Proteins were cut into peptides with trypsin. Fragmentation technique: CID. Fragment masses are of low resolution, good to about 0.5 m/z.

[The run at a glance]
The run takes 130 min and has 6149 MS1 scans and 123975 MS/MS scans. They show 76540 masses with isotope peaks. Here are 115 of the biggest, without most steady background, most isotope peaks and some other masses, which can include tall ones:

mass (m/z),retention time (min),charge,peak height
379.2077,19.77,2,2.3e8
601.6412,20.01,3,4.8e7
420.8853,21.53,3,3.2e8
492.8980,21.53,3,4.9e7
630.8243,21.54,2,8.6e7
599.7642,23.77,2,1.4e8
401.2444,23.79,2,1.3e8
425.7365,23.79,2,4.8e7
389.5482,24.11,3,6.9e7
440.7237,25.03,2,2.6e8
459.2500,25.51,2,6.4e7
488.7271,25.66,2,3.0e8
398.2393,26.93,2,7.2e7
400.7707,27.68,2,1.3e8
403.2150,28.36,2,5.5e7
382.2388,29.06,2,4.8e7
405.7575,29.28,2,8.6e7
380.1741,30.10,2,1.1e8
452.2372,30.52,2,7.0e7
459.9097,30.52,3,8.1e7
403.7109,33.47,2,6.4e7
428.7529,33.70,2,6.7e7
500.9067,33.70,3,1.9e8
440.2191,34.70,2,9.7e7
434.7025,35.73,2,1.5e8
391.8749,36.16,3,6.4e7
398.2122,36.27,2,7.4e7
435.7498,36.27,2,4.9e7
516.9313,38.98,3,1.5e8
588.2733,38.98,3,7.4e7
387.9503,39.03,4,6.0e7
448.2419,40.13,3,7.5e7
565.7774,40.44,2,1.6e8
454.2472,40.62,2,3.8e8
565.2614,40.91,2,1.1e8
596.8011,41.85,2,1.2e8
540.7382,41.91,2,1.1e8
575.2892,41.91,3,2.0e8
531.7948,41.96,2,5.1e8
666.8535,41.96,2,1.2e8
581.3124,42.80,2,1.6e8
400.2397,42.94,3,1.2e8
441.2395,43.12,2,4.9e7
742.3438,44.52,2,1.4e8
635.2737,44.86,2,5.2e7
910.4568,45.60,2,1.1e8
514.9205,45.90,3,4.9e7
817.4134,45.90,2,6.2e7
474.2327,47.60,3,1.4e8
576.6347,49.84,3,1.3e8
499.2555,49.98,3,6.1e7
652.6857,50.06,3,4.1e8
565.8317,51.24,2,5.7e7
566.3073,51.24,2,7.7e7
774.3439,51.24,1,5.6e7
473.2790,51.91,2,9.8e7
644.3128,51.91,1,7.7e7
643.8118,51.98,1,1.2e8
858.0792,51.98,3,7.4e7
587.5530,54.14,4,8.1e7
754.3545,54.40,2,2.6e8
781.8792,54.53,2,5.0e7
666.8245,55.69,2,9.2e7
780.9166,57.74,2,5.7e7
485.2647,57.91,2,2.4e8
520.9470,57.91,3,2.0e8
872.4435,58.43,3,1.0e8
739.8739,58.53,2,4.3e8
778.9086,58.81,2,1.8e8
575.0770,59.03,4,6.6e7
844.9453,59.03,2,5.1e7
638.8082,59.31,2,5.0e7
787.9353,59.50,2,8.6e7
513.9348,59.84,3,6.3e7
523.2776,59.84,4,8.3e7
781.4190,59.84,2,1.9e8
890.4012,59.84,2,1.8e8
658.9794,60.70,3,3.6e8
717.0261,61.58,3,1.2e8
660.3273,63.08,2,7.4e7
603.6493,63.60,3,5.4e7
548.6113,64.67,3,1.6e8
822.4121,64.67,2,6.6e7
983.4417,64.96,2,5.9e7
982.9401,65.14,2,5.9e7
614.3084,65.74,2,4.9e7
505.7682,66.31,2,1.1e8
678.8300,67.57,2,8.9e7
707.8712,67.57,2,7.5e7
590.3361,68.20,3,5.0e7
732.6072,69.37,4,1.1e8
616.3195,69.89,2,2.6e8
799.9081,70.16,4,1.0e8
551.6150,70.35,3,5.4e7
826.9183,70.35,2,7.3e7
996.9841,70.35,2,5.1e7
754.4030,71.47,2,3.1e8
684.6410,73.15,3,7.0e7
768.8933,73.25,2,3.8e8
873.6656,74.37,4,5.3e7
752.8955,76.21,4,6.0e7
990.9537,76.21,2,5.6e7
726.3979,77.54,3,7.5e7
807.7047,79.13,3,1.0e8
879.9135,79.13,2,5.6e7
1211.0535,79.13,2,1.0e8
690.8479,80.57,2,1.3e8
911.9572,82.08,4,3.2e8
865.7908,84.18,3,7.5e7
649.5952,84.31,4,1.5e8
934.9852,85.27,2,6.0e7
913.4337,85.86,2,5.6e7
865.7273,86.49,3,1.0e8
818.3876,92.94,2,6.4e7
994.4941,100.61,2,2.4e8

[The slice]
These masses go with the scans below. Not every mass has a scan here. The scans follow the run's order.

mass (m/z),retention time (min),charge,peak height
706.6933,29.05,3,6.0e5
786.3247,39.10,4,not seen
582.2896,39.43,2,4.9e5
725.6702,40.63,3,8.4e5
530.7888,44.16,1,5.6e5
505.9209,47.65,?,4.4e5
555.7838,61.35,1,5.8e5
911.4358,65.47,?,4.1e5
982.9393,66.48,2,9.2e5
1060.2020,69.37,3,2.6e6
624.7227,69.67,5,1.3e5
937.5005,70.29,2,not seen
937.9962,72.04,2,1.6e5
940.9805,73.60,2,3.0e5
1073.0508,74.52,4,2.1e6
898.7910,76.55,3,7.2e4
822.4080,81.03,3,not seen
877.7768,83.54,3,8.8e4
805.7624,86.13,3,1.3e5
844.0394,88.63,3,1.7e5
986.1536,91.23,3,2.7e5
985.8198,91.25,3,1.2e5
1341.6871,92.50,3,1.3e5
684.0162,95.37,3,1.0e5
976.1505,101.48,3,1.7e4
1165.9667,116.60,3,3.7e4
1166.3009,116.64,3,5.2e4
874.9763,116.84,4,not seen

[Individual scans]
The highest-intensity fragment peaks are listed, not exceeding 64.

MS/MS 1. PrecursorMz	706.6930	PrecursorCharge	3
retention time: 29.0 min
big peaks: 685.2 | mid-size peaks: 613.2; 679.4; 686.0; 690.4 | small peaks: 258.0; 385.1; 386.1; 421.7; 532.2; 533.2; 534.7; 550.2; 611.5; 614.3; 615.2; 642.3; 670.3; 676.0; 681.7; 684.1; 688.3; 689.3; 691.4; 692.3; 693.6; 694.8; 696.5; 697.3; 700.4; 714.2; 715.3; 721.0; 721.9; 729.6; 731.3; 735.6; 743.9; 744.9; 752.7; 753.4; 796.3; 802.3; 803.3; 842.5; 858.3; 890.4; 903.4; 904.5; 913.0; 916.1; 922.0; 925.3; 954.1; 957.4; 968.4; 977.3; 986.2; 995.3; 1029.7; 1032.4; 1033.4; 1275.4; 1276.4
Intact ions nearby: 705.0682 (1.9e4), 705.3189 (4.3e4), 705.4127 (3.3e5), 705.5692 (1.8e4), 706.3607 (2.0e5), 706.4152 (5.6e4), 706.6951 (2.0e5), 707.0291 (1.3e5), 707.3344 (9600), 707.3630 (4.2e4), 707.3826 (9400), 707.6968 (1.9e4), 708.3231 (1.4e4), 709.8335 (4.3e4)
Fragment annotation: 613.2 y5 | 842.5 y7 +KT | 421.7 y7 2+ | 957.4 y8 +D | 731.3 b6 | 802.3 b7 +A | 903.4 b8 +T | 1032.4 b9 +E | 1275.4 b11 +QD | 752.7 b13 2+ +KT | 922.0 b16 2+ +PLQ | 258.0 y2-NH3 | 685.2 y12-H2O 2+ or y12-NH3 2+ | 614.3 y5 isotope | 1033.4 b9 isotope | 1276.4 b11 isotope
Sequence: IRDQM(+15.99)AATEQDKTPLQQK at M+1 (90%)

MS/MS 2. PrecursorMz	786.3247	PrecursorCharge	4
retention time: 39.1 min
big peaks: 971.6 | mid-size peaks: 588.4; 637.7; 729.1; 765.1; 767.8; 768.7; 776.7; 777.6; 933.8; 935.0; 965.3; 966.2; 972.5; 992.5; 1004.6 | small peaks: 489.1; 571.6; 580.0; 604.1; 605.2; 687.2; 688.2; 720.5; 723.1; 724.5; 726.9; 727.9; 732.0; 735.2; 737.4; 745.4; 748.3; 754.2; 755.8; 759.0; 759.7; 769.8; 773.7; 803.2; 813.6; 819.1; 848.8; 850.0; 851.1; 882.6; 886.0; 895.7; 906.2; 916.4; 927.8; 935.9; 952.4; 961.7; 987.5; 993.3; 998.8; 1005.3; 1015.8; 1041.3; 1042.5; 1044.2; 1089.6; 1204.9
Fragment annotation: 489.1 y5 | 604.1 y6 +D | 735.2 y7 +M | 965.3 y9 +DD | 848.8 y16 2+ | 906.2 y17 2+ +D | 992.5 y19 2+ +DG | 776.7 y22 3+ +KDT | 933.8 y26 3+ | 971.6 y27 3+ +L | 1004.6 y28 3+ +V | 687.2 b6 | 637.7 b11 2+ | 765.1 b21 3+ | 605.2 y6 isotope
Sequence: MVLNNDQKDTDGDGRGDAC(+57.02)DDDMDGDGIK (99%)

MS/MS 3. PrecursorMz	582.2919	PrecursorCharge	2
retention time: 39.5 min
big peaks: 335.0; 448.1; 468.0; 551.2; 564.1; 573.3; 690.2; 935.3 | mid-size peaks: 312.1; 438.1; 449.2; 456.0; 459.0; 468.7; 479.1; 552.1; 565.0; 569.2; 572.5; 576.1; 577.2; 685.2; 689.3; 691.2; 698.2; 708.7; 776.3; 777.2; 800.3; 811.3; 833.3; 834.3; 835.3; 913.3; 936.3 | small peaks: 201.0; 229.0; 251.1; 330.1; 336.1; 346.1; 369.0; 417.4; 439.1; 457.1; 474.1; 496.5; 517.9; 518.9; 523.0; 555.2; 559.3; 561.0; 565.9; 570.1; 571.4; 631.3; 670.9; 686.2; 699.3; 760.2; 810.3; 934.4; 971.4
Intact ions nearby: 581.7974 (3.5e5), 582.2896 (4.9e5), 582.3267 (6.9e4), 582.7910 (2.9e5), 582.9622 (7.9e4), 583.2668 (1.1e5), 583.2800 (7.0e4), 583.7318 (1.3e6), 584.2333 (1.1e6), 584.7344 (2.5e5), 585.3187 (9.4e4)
Fragment annotation: 335.0 y2 +C(+57.02)R | 448.1 y3 +L | 577.2 y4 +Q(+0.98) | 690.2 y5 +I | 777.2 y6 +S | 834.3 y7 +G | 935.3 y8 +T | 468.0 y8 2+ | 229.0 b2 +EV | 330.1 b3 +T | 474.1 b5 +GS | 312.1 b3-H2O | 369.0 b4-H2O | 569.2 b6-H2O | 698.2 b7-H2O | 811.3 b8-H2O | 971.4 b9-H2O | 201.0 a2 | 573.3 precursor-H2O 2+ | 449.2 y3 isotope | 570.1 b6-H2O isotope | 691.2 y5 isotope | 835.3 y7 isotope | 936.3 y8 isotope
Sequence: EVTGSIQ(+0.98)LC(+57.02)R (98%)

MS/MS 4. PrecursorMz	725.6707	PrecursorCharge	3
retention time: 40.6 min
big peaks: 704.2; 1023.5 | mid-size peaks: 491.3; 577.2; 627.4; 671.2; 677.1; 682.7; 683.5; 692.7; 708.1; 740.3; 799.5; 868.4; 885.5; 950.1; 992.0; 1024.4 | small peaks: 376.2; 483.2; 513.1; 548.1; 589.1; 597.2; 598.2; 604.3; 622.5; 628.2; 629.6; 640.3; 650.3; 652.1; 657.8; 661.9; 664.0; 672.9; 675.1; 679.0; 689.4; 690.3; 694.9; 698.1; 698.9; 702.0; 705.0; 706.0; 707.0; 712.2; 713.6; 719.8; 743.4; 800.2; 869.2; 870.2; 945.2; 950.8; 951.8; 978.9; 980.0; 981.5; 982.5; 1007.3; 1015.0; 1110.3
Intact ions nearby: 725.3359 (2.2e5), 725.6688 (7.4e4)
Fragment annotation: 376.2 y3 +SNR | 513.1 y4 +H | 627.4 y5 +N | 740.3 y6 +L | 868.4 y7 +Q | 981.5 y8 +I | 491.3 y8 2+ | 799.5 y13 2+ | 885.5 y15 2+ +GD | 950.1 y16 2+ +E | 1023.5 y17 2+ +M(+15.99) | 682.7 y17 3+ | 577.2 b5 | 690.3 b6 +L | 628.2 y5 isotope | 869.2 y7 isotope | 982.5 y8 isotope
Sequence: KM(+15.99)EGDLNEMEIQLNHSNR at M+1 (90%)

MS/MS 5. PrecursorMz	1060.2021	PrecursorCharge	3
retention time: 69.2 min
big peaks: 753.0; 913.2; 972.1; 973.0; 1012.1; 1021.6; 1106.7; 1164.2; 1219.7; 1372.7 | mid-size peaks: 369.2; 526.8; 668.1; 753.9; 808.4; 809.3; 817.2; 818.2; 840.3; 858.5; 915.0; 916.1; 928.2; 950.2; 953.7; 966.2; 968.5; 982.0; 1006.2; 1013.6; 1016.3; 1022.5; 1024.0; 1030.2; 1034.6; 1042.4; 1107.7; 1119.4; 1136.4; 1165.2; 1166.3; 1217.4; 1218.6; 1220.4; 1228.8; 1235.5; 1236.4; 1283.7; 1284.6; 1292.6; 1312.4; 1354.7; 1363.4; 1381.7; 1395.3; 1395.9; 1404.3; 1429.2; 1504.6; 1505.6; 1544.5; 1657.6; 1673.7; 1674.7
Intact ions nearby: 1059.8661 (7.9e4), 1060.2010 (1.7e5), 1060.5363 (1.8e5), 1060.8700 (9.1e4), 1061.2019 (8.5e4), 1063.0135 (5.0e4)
Fragment annotation: 668.1 y5 | 840.3 y7 +GD | 526.8 y9 2+ +PD | 1504.6 y13 | 753.0 y13 2+ | 817.2 y14 2+ +E | 972.1 y17 2+ +PIV | 1021.6 y18 2+ +V | 1106.7 y20 2+ +GI | 1164.2 y21 2+ +N(+0.98) | 1292.6 y23 2+ +QQ | 982.0 y26 3+ +SIC(+57.02) | 966.2 b8 | 1136.4 b10 +GI | 1235.5 b11 +V | 1544.5 b14 +PIV | 1673.7 b15 +E | 950.2 b17 2+ +PE | 1381.7 b25 2+ | 808.4 y14-H2O 2+ | 1119.4 b10-NH3 | 1217.4 b11-H2O | 1505.6 y13 isotope | 1674.7 b15 isotope
Sequence: YASIC(+57.02)QQN(+0.98)GIVPIVEPEILPDGDHDLKR at M+1 (80%); alternatively YASIC(+57.02)QQ(+0.98)N(+0.98)GIVPIVEPEILPDGDHDLKR (5%)

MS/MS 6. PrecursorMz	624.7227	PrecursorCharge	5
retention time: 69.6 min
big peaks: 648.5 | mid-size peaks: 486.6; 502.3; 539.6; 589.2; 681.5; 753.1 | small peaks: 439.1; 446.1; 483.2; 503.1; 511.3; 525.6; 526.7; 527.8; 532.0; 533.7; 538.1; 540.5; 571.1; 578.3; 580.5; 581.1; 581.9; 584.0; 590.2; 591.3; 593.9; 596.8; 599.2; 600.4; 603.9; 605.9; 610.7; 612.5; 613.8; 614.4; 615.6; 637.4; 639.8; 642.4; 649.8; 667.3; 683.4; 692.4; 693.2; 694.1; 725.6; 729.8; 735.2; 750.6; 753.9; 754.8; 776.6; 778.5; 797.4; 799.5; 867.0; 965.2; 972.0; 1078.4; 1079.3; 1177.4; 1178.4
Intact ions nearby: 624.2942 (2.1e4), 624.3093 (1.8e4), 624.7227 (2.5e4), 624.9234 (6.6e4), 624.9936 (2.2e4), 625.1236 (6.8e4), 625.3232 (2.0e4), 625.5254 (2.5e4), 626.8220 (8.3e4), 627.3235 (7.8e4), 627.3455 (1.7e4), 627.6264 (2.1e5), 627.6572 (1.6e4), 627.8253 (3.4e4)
Fragment annotation: 753.1 y13 2+ | 867.0 y15 2+ +VE | 972.0 y17 2+ +PI | 648.5 y17 3+ | 681.5 y18 3+ +V | 538.1 b5 | 965.2 b9 | 1078.4 b10 +I | 1177.4 b11 +V | 589.2 b11 2+ | 1079.3 b10 isotope | 1178.4 b11 isotope
Sequence: YASICQQNGIVPIVEPEILPDGDHDLKR (90%)

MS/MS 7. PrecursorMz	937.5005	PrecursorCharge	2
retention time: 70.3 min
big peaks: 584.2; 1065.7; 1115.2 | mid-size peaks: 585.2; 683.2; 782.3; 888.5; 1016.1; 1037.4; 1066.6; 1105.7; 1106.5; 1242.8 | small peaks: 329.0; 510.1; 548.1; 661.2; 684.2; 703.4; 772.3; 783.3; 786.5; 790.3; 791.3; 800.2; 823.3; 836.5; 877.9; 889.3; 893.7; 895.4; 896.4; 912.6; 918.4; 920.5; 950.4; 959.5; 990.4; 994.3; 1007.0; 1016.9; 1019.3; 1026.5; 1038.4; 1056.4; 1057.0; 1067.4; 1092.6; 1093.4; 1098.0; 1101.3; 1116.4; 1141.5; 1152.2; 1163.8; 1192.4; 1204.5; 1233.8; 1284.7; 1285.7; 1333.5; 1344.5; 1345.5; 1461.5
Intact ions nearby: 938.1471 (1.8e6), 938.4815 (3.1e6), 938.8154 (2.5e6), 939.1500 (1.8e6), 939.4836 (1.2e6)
Fragment annotation: 548.1 y5 | 661.2 y6 +I | 790.3 y7 +E | 1105.7 y10 +DTV | 1204.5 y11 +V | 1333.5 y12 +E | 1461.5 y13 +Q | 791.3 y7 isotope
Sequence: ITVVQEVDTVEIC(+57.02)GALK (90%)

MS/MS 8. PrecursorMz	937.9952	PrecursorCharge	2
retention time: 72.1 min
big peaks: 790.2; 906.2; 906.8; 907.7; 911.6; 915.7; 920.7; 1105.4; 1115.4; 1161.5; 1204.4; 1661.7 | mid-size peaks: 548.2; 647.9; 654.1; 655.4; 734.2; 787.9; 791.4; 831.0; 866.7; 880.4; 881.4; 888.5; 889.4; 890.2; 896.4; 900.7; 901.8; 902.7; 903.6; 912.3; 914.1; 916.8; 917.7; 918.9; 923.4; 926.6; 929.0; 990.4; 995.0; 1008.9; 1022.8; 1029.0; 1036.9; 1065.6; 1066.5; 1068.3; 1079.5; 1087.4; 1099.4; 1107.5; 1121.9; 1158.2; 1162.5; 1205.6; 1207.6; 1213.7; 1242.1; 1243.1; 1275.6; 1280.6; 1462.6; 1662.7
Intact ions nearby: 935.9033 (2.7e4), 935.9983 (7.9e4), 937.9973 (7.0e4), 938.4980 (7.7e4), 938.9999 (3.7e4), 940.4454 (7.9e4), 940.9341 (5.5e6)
Compared with scan 7, this peptide measures about 0.99 Da heavier. Shared peaks include scan 7's y5, y7, y10 and y11.
Fragment annotation: 548.2 y5 | 790.2 y7 +EI | 990.4 y9 +TV | 1105.4 y10 +D | 1204.4 y11 +V | 1462.6 y13 +Q(+0.98)E | 831.0 y15 2+ +VV | 1087.4 y10-H2O | 654.1 b6-NH3 | 1068.3 b10-NH3 | 929.0 precursor-H2O 2+ | 1205.6 y11 isotope
Sequence: ITVVQ(+0.98)EVDTVEIC(+57.02)GALK (70%); alternatively ITVVQEVDTVEIC(+57.02)GALK at M+1 (10%)

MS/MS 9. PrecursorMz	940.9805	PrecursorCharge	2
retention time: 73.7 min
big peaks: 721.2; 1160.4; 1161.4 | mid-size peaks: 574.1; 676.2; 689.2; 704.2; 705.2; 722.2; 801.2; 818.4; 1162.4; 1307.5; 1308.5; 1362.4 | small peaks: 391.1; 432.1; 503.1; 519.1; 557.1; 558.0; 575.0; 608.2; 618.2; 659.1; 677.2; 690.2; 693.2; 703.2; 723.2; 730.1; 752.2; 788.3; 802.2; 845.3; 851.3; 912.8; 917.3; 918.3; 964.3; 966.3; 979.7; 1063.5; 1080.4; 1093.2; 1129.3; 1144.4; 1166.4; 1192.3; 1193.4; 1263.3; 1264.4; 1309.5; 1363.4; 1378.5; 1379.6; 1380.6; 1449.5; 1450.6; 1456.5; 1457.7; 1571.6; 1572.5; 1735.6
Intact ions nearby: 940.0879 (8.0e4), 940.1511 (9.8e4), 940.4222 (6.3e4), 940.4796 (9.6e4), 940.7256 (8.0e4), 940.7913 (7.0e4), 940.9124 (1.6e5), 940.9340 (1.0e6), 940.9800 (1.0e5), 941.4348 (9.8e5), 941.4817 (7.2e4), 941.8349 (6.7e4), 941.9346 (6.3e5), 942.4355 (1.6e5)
Fragment annotation: -
Sequence: no peptide assigned

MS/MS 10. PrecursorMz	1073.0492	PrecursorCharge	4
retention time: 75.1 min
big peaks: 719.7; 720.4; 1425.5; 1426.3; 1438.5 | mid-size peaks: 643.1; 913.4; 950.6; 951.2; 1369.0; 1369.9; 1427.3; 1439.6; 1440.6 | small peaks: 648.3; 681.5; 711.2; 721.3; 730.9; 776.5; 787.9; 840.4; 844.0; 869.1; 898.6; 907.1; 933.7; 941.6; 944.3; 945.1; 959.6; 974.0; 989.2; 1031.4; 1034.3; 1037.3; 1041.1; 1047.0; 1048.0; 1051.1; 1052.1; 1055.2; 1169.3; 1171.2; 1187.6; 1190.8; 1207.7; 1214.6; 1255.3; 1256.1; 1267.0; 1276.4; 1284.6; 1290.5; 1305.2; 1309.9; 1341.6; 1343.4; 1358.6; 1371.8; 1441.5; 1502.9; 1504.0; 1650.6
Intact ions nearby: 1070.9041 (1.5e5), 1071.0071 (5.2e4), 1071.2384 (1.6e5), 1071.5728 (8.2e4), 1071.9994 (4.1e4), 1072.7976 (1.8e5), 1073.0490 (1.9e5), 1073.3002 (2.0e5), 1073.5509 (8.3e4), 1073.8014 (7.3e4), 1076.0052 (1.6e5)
Fragment annotation: 648.3 y6 | 1187.6 y11 | 1284.6 y12 +P | 643.1 y12 2+ | 1341.6 y13 +G | 1438.5 y14 +P | 720.4 y14 2+ | 1305.2 b23 2+ | 1369.0 b24 2+ +Q | 913.4 b24 3+ | 1425.5 b25 2+ +I | 951.2 b25 3+ | 1502.9 b27 2+ +PG | 1650.6 b30 2+ +PPT | 1439.6 y14 isotope
Sequence: LQAIHLEGEKEIVIYQ(+0.98)DDLEGDVQIPGPPTNVQASEVSR at M+1 (75%); alternatively LQ(+0.98)AIHLEGEKEIVIYQDDLEGDVQIPGPPTNVQASEVSR at M+1 (15%)

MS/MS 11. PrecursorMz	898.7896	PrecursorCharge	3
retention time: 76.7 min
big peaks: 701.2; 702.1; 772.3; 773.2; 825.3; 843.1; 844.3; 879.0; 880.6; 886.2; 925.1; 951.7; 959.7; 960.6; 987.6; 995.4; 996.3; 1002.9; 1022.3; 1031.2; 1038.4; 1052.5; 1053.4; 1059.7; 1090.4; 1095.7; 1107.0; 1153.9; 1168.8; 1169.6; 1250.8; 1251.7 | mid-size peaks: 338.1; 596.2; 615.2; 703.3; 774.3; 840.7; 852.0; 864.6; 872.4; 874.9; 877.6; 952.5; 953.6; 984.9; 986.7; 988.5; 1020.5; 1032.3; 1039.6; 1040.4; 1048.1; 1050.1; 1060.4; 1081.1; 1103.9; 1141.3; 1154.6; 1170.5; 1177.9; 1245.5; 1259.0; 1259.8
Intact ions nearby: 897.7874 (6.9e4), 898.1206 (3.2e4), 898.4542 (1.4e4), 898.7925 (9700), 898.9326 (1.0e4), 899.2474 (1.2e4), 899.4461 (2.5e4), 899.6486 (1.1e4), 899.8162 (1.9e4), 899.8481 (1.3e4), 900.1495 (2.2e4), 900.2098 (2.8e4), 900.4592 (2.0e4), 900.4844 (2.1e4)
Fragment annotation: 338.1 y2 +YR | 701.2 y5 +SEF | 772.3 y6 +A | 843.1 y7 +A | 1168.8 y21 2+ | 840.7 y23 3+ +IA | 864.6 y24 3+ +A | 1177.9 b23 2+ | 1259.8 b24 2+ +Y | 596.2 y4-H2O or b7-NH3
Sequence: TAIAKAGYTDQVVIGM(+15.99)DVAASEFYR at M+2 (50%)

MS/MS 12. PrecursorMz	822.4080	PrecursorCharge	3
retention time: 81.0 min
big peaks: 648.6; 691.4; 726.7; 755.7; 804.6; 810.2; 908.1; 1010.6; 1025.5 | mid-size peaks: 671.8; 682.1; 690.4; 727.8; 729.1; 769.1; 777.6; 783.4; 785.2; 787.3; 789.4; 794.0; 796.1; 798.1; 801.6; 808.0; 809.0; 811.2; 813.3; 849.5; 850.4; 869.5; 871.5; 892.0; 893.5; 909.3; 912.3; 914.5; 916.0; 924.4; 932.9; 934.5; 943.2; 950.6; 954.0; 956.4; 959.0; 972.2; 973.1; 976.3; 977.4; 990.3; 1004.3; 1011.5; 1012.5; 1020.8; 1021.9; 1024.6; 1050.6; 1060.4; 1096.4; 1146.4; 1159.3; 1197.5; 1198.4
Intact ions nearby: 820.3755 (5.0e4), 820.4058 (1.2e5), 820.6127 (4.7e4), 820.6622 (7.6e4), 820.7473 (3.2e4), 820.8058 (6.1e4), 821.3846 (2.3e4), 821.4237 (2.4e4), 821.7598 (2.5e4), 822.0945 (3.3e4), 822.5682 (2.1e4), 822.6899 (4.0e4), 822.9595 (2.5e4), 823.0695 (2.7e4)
Fragment annotation: 690.4 y14 2+ | 804.6 y16 2+ +DL | 810.2 b17 2+ | 1159.3 b24 2+
Sequence: LPTSPSGSEDLSSVSSSPTSSPKTK at M+2 (30%)

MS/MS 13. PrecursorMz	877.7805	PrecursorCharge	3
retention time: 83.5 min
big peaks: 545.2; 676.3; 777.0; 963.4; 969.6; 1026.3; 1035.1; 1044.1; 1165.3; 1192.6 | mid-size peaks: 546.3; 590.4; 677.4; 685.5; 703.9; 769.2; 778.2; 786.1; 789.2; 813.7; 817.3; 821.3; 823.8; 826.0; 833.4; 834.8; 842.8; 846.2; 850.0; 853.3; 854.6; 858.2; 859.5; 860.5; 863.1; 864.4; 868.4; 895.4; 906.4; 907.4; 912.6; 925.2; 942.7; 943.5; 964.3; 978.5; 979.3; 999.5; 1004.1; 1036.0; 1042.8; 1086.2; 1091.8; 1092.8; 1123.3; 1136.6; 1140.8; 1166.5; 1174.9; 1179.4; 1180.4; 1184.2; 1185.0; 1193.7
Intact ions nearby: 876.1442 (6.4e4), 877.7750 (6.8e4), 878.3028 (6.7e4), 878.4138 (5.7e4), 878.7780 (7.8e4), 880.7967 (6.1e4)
Fragment annotation: 545.2 y5 | 676.3 y6 +M | 906.4 y8 +ET | 963.4 y9 +G | 1123.3 b10 | 834.8 b15 2+ | 978.5 b18 2+ +GET | 1044.1 b19 2+ +M | 1192.6 b22 2+ +PSI | 969.6 b18-H2O 2+ | 1035.1 b19-H2O 2+ | 777.0 y7 or b7 | 546.3 y5 isotope | 677.4 y6 isotope | 907.4 y8 isotope | 964.3 y9 isotope
Sequence: LQVVEHAC(+57.02)SVTSLMLGETMPSITK (90%)

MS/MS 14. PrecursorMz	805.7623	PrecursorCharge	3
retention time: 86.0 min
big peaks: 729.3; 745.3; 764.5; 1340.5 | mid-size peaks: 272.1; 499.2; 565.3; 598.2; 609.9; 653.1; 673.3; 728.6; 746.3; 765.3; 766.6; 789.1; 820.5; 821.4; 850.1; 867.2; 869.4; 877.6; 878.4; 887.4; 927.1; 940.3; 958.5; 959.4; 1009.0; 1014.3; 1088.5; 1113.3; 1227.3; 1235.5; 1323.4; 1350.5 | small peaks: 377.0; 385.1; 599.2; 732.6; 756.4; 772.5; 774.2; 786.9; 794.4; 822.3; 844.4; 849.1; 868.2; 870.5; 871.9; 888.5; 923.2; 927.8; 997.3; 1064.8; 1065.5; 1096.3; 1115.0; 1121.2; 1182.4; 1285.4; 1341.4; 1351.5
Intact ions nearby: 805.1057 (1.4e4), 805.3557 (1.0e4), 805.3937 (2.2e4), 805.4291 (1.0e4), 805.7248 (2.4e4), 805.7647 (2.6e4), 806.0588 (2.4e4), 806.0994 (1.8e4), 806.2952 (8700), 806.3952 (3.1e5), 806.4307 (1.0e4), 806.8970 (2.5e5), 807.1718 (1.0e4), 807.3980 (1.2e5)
Fragment annotation: 729.3 y12 2+ | 764.5 y13 2+ +A | 877.6 y15 2+ +IL | 927.1 y16 2+ +V | 887.4 b8 | 958.5 b9 +A
Sequence: SVVLYVILAPFDNEQSDLVHR at M+1 (35%); alternatively SVVLYVILAPFDN(+0.98)EQSDLVHR (25%); alternatively SVVLYVILAPFDNEQ(+0.98)SDLVHR (25%)

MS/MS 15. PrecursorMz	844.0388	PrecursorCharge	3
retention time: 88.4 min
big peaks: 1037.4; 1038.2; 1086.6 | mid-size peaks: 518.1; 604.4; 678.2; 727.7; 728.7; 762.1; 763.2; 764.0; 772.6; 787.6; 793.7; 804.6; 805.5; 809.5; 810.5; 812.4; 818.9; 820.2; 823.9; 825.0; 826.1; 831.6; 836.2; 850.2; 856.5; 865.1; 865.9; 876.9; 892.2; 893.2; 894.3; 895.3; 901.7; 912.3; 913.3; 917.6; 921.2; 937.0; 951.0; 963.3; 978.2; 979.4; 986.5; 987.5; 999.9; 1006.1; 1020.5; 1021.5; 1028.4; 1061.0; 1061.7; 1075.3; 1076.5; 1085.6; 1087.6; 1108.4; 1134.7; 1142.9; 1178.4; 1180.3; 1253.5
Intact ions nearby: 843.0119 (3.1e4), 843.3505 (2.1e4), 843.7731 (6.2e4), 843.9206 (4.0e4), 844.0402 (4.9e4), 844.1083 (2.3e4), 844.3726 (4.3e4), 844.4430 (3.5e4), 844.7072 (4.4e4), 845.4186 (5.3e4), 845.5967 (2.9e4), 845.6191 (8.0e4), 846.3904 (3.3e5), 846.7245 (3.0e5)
Fragment annotation: 912.3 y7 | 1075.3 y8 +Y | 818.9 y13 2+ | 893.2 b8 | 727.7 b13 2+ | 809.5 b14 2+ +Y | 1134.7 b19 2+ | 518.1 b5 or y4 | 678.2 y5 or b6 | 913.3 y7 isotope | 1076.5 y8 isotope
Sequence: SLDDSC(+57.02)SQLTSFLYSFC(+57.02)QQSR at M+1 (80%)

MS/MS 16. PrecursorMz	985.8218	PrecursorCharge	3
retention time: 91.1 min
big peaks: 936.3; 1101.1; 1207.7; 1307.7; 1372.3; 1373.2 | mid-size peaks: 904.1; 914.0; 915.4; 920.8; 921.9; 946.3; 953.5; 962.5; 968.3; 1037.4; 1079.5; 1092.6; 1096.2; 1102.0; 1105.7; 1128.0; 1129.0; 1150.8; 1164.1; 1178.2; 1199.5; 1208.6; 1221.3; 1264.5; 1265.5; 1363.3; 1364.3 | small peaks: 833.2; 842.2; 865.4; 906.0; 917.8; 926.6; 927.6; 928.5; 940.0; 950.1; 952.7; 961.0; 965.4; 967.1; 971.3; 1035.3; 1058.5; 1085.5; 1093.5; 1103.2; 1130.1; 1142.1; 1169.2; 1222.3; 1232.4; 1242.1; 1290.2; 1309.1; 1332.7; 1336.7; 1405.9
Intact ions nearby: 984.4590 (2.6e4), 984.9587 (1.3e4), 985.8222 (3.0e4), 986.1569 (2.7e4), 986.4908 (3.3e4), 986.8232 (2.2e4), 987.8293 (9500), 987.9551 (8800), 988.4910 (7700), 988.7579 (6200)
Fragment annotation: 914.0 y15 2+ | 1037.4 y17 2+ +MD | 1101.1 y18 2+ +Q | 1150.8 y19 2+ +V | 1207.7 y20 2+ +N | 1264.5 y21 2+ +I | 1307.7 y22 2+ +S | 1372.3 y23 2+ +E | 915.4 y23 3+ | 1085.5 y9-H2O
Sequence: VLESINVQMDENTLHEILC(+57.02)EVDLNK (90%)

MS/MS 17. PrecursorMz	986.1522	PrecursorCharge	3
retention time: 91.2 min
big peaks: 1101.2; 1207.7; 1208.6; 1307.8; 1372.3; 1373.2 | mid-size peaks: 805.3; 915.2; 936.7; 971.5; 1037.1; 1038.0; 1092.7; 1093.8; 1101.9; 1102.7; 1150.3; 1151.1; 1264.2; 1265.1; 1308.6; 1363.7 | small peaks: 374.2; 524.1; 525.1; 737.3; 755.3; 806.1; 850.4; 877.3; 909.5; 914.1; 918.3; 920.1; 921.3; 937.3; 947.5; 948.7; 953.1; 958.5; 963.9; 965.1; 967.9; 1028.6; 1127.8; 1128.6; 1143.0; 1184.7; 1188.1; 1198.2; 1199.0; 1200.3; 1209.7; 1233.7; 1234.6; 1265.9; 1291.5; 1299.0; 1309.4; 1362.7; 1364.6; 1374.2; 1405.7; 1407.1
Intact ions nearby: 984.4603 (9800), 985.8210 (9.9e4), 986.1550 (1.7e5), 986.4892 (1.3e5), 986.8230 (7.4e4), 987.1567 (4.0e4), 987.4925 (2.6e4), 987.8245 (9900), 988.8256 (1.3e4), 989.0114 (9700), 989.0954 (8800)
Fragment annotation: 374.2 y3 +LNK | 877.3 y7 | 914.1 y15 2+ | 971.5 y16 2+ +D | 1037.1 y17 2+ +M | 1101.2 y18 2+ +Q | 1150.3 y19 2+ +V | 1207.7 y20 2+ +N | 1264.2 y21 2+ +I | 1307.8 y22 2+ +S | 1372.3 y23 2+ +E | 915.2 y23 3+ | 755.3 b7 | 1184.7 b20 2+ | 1291.5 b22 2+ +VD
Sequence: VLESINVQMDENTLHEILC(+57.02)EVDLNK at M+1 (85%)

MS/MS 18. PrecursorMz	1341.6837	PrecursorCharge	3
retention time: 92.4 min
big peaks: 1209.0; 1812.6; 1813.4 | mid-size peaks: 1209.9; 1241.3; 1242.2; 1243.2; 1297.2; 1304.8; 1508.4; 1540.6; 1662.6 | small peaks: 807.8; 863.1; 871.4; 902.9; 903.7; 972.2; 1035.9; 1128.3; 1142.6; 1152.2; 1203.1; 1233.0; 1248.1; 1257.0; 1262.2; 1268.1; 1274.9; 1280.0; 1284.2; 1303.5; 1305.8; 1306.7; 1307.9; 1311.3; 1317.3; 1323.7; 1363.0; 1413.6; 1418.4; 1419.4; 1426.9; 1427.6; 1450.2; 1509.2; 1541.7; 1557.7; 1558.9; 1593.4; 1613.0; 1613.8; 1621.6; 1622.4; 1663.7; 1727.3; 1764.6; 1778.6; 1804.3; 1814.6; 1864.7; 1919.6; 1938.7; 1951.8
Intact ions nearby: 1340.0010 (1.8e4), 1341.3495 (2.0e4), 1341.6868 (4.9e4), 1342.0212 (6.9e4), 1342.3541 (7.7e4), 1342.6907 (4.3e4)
Fragment annotation: 1613.8 y15 | 1426.9 y26 2+ | 1508.4 y27 2+ +Y | 1557.7 y28 2+ +V | 1812.6 y33 2+ | 1209.0 y33 3+ | 1919.6 y35 2+ +DV | 1540.6 b14 | 1938.7 b36 2+ | 1662.6 y30-H2O 2+ | 1541.7 b14 isotope
Sequence: AIDVPGQVQVYELQPSNLEAEQPLQEIMGAVVADKDK at M+1 (45%); alternatively AIDVPGQVQ(+0.98)VYELQPSNLEAEQPLQEIMGAVVADKDK (25%); alternatively AIDVPGQ(+0.98)VQVYELQPSNLEAEQPLQEIMGAVVADKDK (10%)

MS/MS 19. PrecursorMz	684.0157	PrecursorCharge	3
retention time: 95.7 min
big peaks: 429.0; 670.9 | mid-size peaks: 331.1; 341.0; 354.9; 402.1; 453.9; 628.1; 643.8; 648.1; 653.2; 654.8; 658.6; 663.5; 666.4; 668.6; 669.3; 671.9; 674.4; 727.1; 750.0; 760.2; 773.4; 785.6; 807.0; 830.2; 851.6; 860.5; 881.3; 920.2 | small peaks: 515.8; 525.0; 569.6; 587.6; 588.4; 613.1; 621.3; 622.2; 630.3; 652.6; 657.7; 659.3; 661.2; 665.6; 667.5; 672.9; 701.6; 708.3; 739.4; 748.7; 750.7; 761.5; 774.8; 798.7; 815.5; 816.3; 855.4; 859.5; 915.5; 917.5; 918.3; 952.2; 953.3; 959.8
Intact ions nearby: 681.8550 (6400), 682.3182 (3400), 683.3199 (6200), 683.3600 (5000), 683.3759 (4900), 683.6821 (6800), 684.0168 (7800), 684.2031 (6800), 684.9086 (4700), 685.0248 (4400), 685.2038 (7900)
Fragment annotation: 331.1 y3 +PSK | 402.1 y4 +A | 588.4 y6 +SV | 859.5 y9 +SAL | 760.2 b7 | 855.4 b8-H2O
Sequence: DSWNSGIISVMSALSVAPSK at M+1 (45%)

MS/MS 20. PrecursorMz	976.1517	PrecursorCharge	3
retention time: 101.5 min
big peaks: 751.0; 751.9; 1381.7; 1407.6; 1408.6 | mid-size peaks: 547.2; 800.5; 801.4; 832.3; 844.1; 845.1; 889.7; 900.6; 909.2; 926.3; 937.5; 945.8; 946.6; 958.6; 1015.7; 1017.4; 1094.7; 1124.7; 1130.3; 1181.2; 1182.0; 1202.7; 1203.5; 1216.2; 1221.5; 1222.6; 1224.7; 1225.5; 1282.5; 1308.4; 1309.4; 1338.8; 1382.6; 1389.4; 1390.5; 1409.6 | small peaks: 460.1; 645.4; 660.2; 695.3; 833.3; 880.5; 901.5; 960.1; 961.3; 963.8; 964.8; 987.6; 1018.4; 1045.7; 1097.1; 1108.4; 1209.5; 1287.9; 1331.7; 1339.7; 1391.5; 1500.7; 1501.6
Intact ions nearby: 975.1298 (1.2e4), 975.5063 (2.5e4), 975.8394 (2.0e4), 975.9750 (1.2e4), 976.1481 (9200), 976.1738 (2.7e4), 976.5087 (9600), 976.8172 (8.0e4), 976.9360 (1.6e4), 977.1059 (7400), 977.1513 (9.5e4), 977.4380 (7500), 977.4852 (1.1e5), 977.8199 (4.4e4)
Fragment annotation: -
Sequence: unassigned

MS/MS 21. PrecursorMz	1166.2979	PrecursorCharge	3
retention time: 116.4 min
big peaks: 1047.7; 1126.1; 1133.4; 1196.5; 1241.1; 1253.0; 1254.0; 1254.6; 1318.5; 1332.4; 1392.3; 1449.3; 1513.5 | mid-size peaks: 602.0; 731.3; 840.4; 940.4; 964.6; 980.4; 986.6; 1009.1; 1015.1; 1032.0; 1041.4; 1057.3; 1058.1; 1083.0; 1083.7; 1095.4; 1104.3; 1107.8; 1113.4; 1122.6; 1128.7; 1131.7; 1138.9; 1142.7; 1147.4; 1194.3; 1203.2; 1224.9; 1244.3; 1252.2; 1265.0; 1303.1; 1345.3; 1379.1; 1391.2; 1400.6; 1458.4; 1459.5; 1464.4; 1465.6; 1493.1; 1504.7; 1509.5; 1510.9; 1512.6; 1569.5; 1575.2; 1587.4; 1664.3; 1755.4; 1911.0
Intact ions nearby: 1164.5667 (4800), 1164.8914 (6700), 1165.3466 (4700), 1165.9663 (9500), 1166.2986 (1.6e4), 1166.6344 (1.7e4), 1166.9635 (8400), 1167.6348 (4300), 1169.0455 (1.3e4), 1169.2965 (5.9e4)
Fragment annotation: 1047.7 y21 2+ | 1083.0 y22 2+ +A | 1318.5 y27 2+ | 1392.3 y28 2+ +F | 1449.3 y29 2+ +N(+0.98) | 1513.5 y30 2+ +Q | 1664.3 y33 2+ +GML
Sequence: VAGMLQN(+0.98)FEGNAVAAIAGGLVDAEALVALKDLLNK (45%); alternatively VAGMLQNFEGNAVAAIAGGLVDAEALVALKDLLN(+0.98)K (15%); alternatively VAGMLQNFEGN(+0.98)AVAAIAGGLVDAEALVALKDLLNK (10%); alternatively VAGMLQ(+0.98)NFEGNAVAAIAGGLVDAEALVALKDLLNK (5%)

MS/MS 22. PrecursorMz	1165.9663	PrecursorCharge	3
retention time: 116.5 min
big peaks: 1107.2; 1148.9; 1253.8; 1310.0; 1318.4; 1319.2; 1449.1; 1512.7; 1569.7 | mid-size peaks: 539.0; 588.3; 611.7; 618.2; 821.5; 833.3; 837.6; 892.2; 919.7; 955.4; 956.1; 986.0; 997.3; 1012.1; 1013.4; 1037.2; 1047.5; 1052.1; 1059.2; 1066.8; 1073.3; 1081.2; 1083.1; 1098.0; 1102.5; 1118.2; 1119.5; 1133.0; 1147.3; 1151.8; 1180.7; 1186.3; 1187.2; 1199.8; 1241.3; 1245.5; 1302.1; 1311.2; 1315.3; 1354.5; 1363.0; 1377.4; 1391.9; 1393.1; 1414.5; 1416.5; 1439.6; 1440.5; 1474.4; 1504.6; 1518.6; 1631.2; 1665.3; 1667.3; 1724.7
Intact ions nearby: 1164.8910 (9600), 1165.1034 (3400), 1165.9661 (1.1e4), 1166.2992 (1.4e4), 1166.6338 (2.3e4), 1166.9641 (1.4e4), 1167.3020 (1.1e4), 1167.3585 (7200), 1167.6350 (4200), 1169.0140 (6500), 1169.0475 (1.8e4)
Fragment annotation: 1013.4 y9 | 1012.1 y20 2+ | 1083.1 y22 2+ +AA | 1253.8 y26 2+ | 1318.4 y27 2+ +E | 1391.9 y28 2+ +F | 1449.1 y29 2+ +N | 1180.7 y11-NH3 | 1047.5 b10 or y21 2+ | 1133.0 y23 2+ or y34 3+ | 1512.7 y14 or y30 2+ | 1569.7 y31 2+ or b16-NH3
Sequence: VAGMLQNFEGNAVAAIAGGLVDAEALVALKDLLNK (90%)

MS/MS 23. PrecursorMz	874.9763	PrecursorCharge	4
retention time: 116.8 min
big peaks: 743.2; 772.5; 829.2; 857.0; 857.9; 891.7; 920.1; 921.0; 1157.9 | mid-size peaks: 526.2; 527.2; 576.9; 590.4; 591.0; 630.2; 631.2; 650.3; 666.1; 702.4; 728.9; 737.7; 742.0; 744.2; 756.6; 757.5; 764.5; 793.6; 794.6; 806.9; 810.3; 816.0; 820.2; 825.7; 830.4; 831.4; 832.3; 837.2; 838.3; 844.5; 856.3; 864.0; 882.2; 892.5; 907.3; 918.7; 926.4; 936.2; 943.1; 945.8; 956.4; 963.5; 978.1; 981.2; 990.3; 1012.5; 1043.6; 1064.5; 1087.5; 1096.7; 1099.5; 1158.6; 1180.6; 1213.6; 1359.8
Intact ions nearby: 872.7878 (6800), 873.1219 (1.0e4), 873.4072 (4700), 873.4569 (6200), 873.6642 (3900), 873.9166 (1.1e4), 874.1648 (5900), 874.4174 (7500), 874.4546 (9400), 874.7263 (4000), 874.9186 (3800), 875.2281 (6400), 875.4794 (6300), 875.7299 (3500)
Fragment annotation: 844.5 y7 | 891.7 y17 2+ | 956.4 y19 2+ +AG | 990.3 b9 | 829.2 b17 2+ | 857.9 b18 2+ +G | 943.1 b20 2+ +GL
Sequence: VAGMLQNFEGNAVAAIAGGLVDAEALVALKDLLN(+0.98)K (25%); alternatively VAGMLQNFEGNAVAAIAGGLVDAEALVALKDLLNK at M+1 (25%)

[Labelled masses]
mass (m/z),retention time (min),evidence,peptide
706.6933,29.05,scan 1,IRDQM(+15.99)AATEQDKTPLQQK at M+1
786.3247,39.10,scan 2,MVLNNDQKDTDGDGRGDAC(+57.02)DDDMDGDGIK
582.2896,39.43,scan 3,EVTGSIQ(+0.98)LC(+57.02)R
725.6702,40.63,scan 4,KM(+15.99)EGDLNEMEIQLNHSNR at M+1
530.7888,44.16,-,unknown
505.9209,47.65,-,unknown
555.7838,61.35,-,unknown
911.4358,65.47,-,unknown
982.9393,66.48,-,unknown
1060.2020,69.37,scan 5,YASIC(+57.02)QQN(+0.98)GIVPIVEPEILPDGDHDLKR at M+1 (uncertain)
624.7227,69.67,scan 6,YASICQQNGIVPIVEPEILPDGDHDLKR
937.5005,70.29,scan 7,ITVVQEVDTVEIC(+57.02)GALK
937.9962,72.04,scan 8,ITVVQ(+0.98)EVDTVEIC(+57.02)GALK (uncertain)
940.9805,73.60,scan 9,unknown
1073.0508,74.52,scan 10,LQAIHLEGEKEIVIYQ(+0.98)DDLEGDVQIPGPPTNVQASEVSR at M+1 (uncertain)
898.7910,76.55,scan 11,TAIAKAGYTDQVVIGM(+15.99)DVAASEFYR at M+2 (uncertain)
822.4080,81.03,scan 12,LPTSPSGSEDLSSVSSSPTSSPKTK at M+2 (only a guess)
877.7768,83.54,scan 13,LQVVEHAC(+57.02)SVTSLMLGETMPSITK
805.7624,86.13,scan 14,SVVLYVILAPFDNEQSDLVHR at M+1 (modification uncertain)
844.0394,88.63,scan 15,SLDDSC(+57.02)SQLTSFLYSFC(+57.02)QQSR at M+1 (uncertain)
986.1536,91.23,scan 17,VLESINVQMDENTLHEILC(+57.02)EVDLNK at M+1
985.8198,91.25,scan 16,VLESINVQMDENTLHEILC(+57.02)EVDLNK
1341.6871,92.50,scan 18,AIDVPGQVQVYELQPSNLEAEQPLQEIMGAVVADKDK at M+1 (modification uncertain)
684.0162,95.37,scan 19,DSWNSGIISVMSALSVAPSK at M+1 (only a guess)
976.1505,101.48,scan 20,unknown
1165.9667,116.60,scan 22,VAGMLQNFEGNAVAAIAGGLVDAEALVALKDLLNK
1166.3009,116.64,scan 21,VAGMLQN(+0.98)FEGNAVAAIAGGLVDAEALVALKDLLNK (only a guess)
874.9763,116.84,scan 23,VAGMLQNFEGNAVAAIAGGLVDAEALVALKDLLN(+0.98)K (only a guess)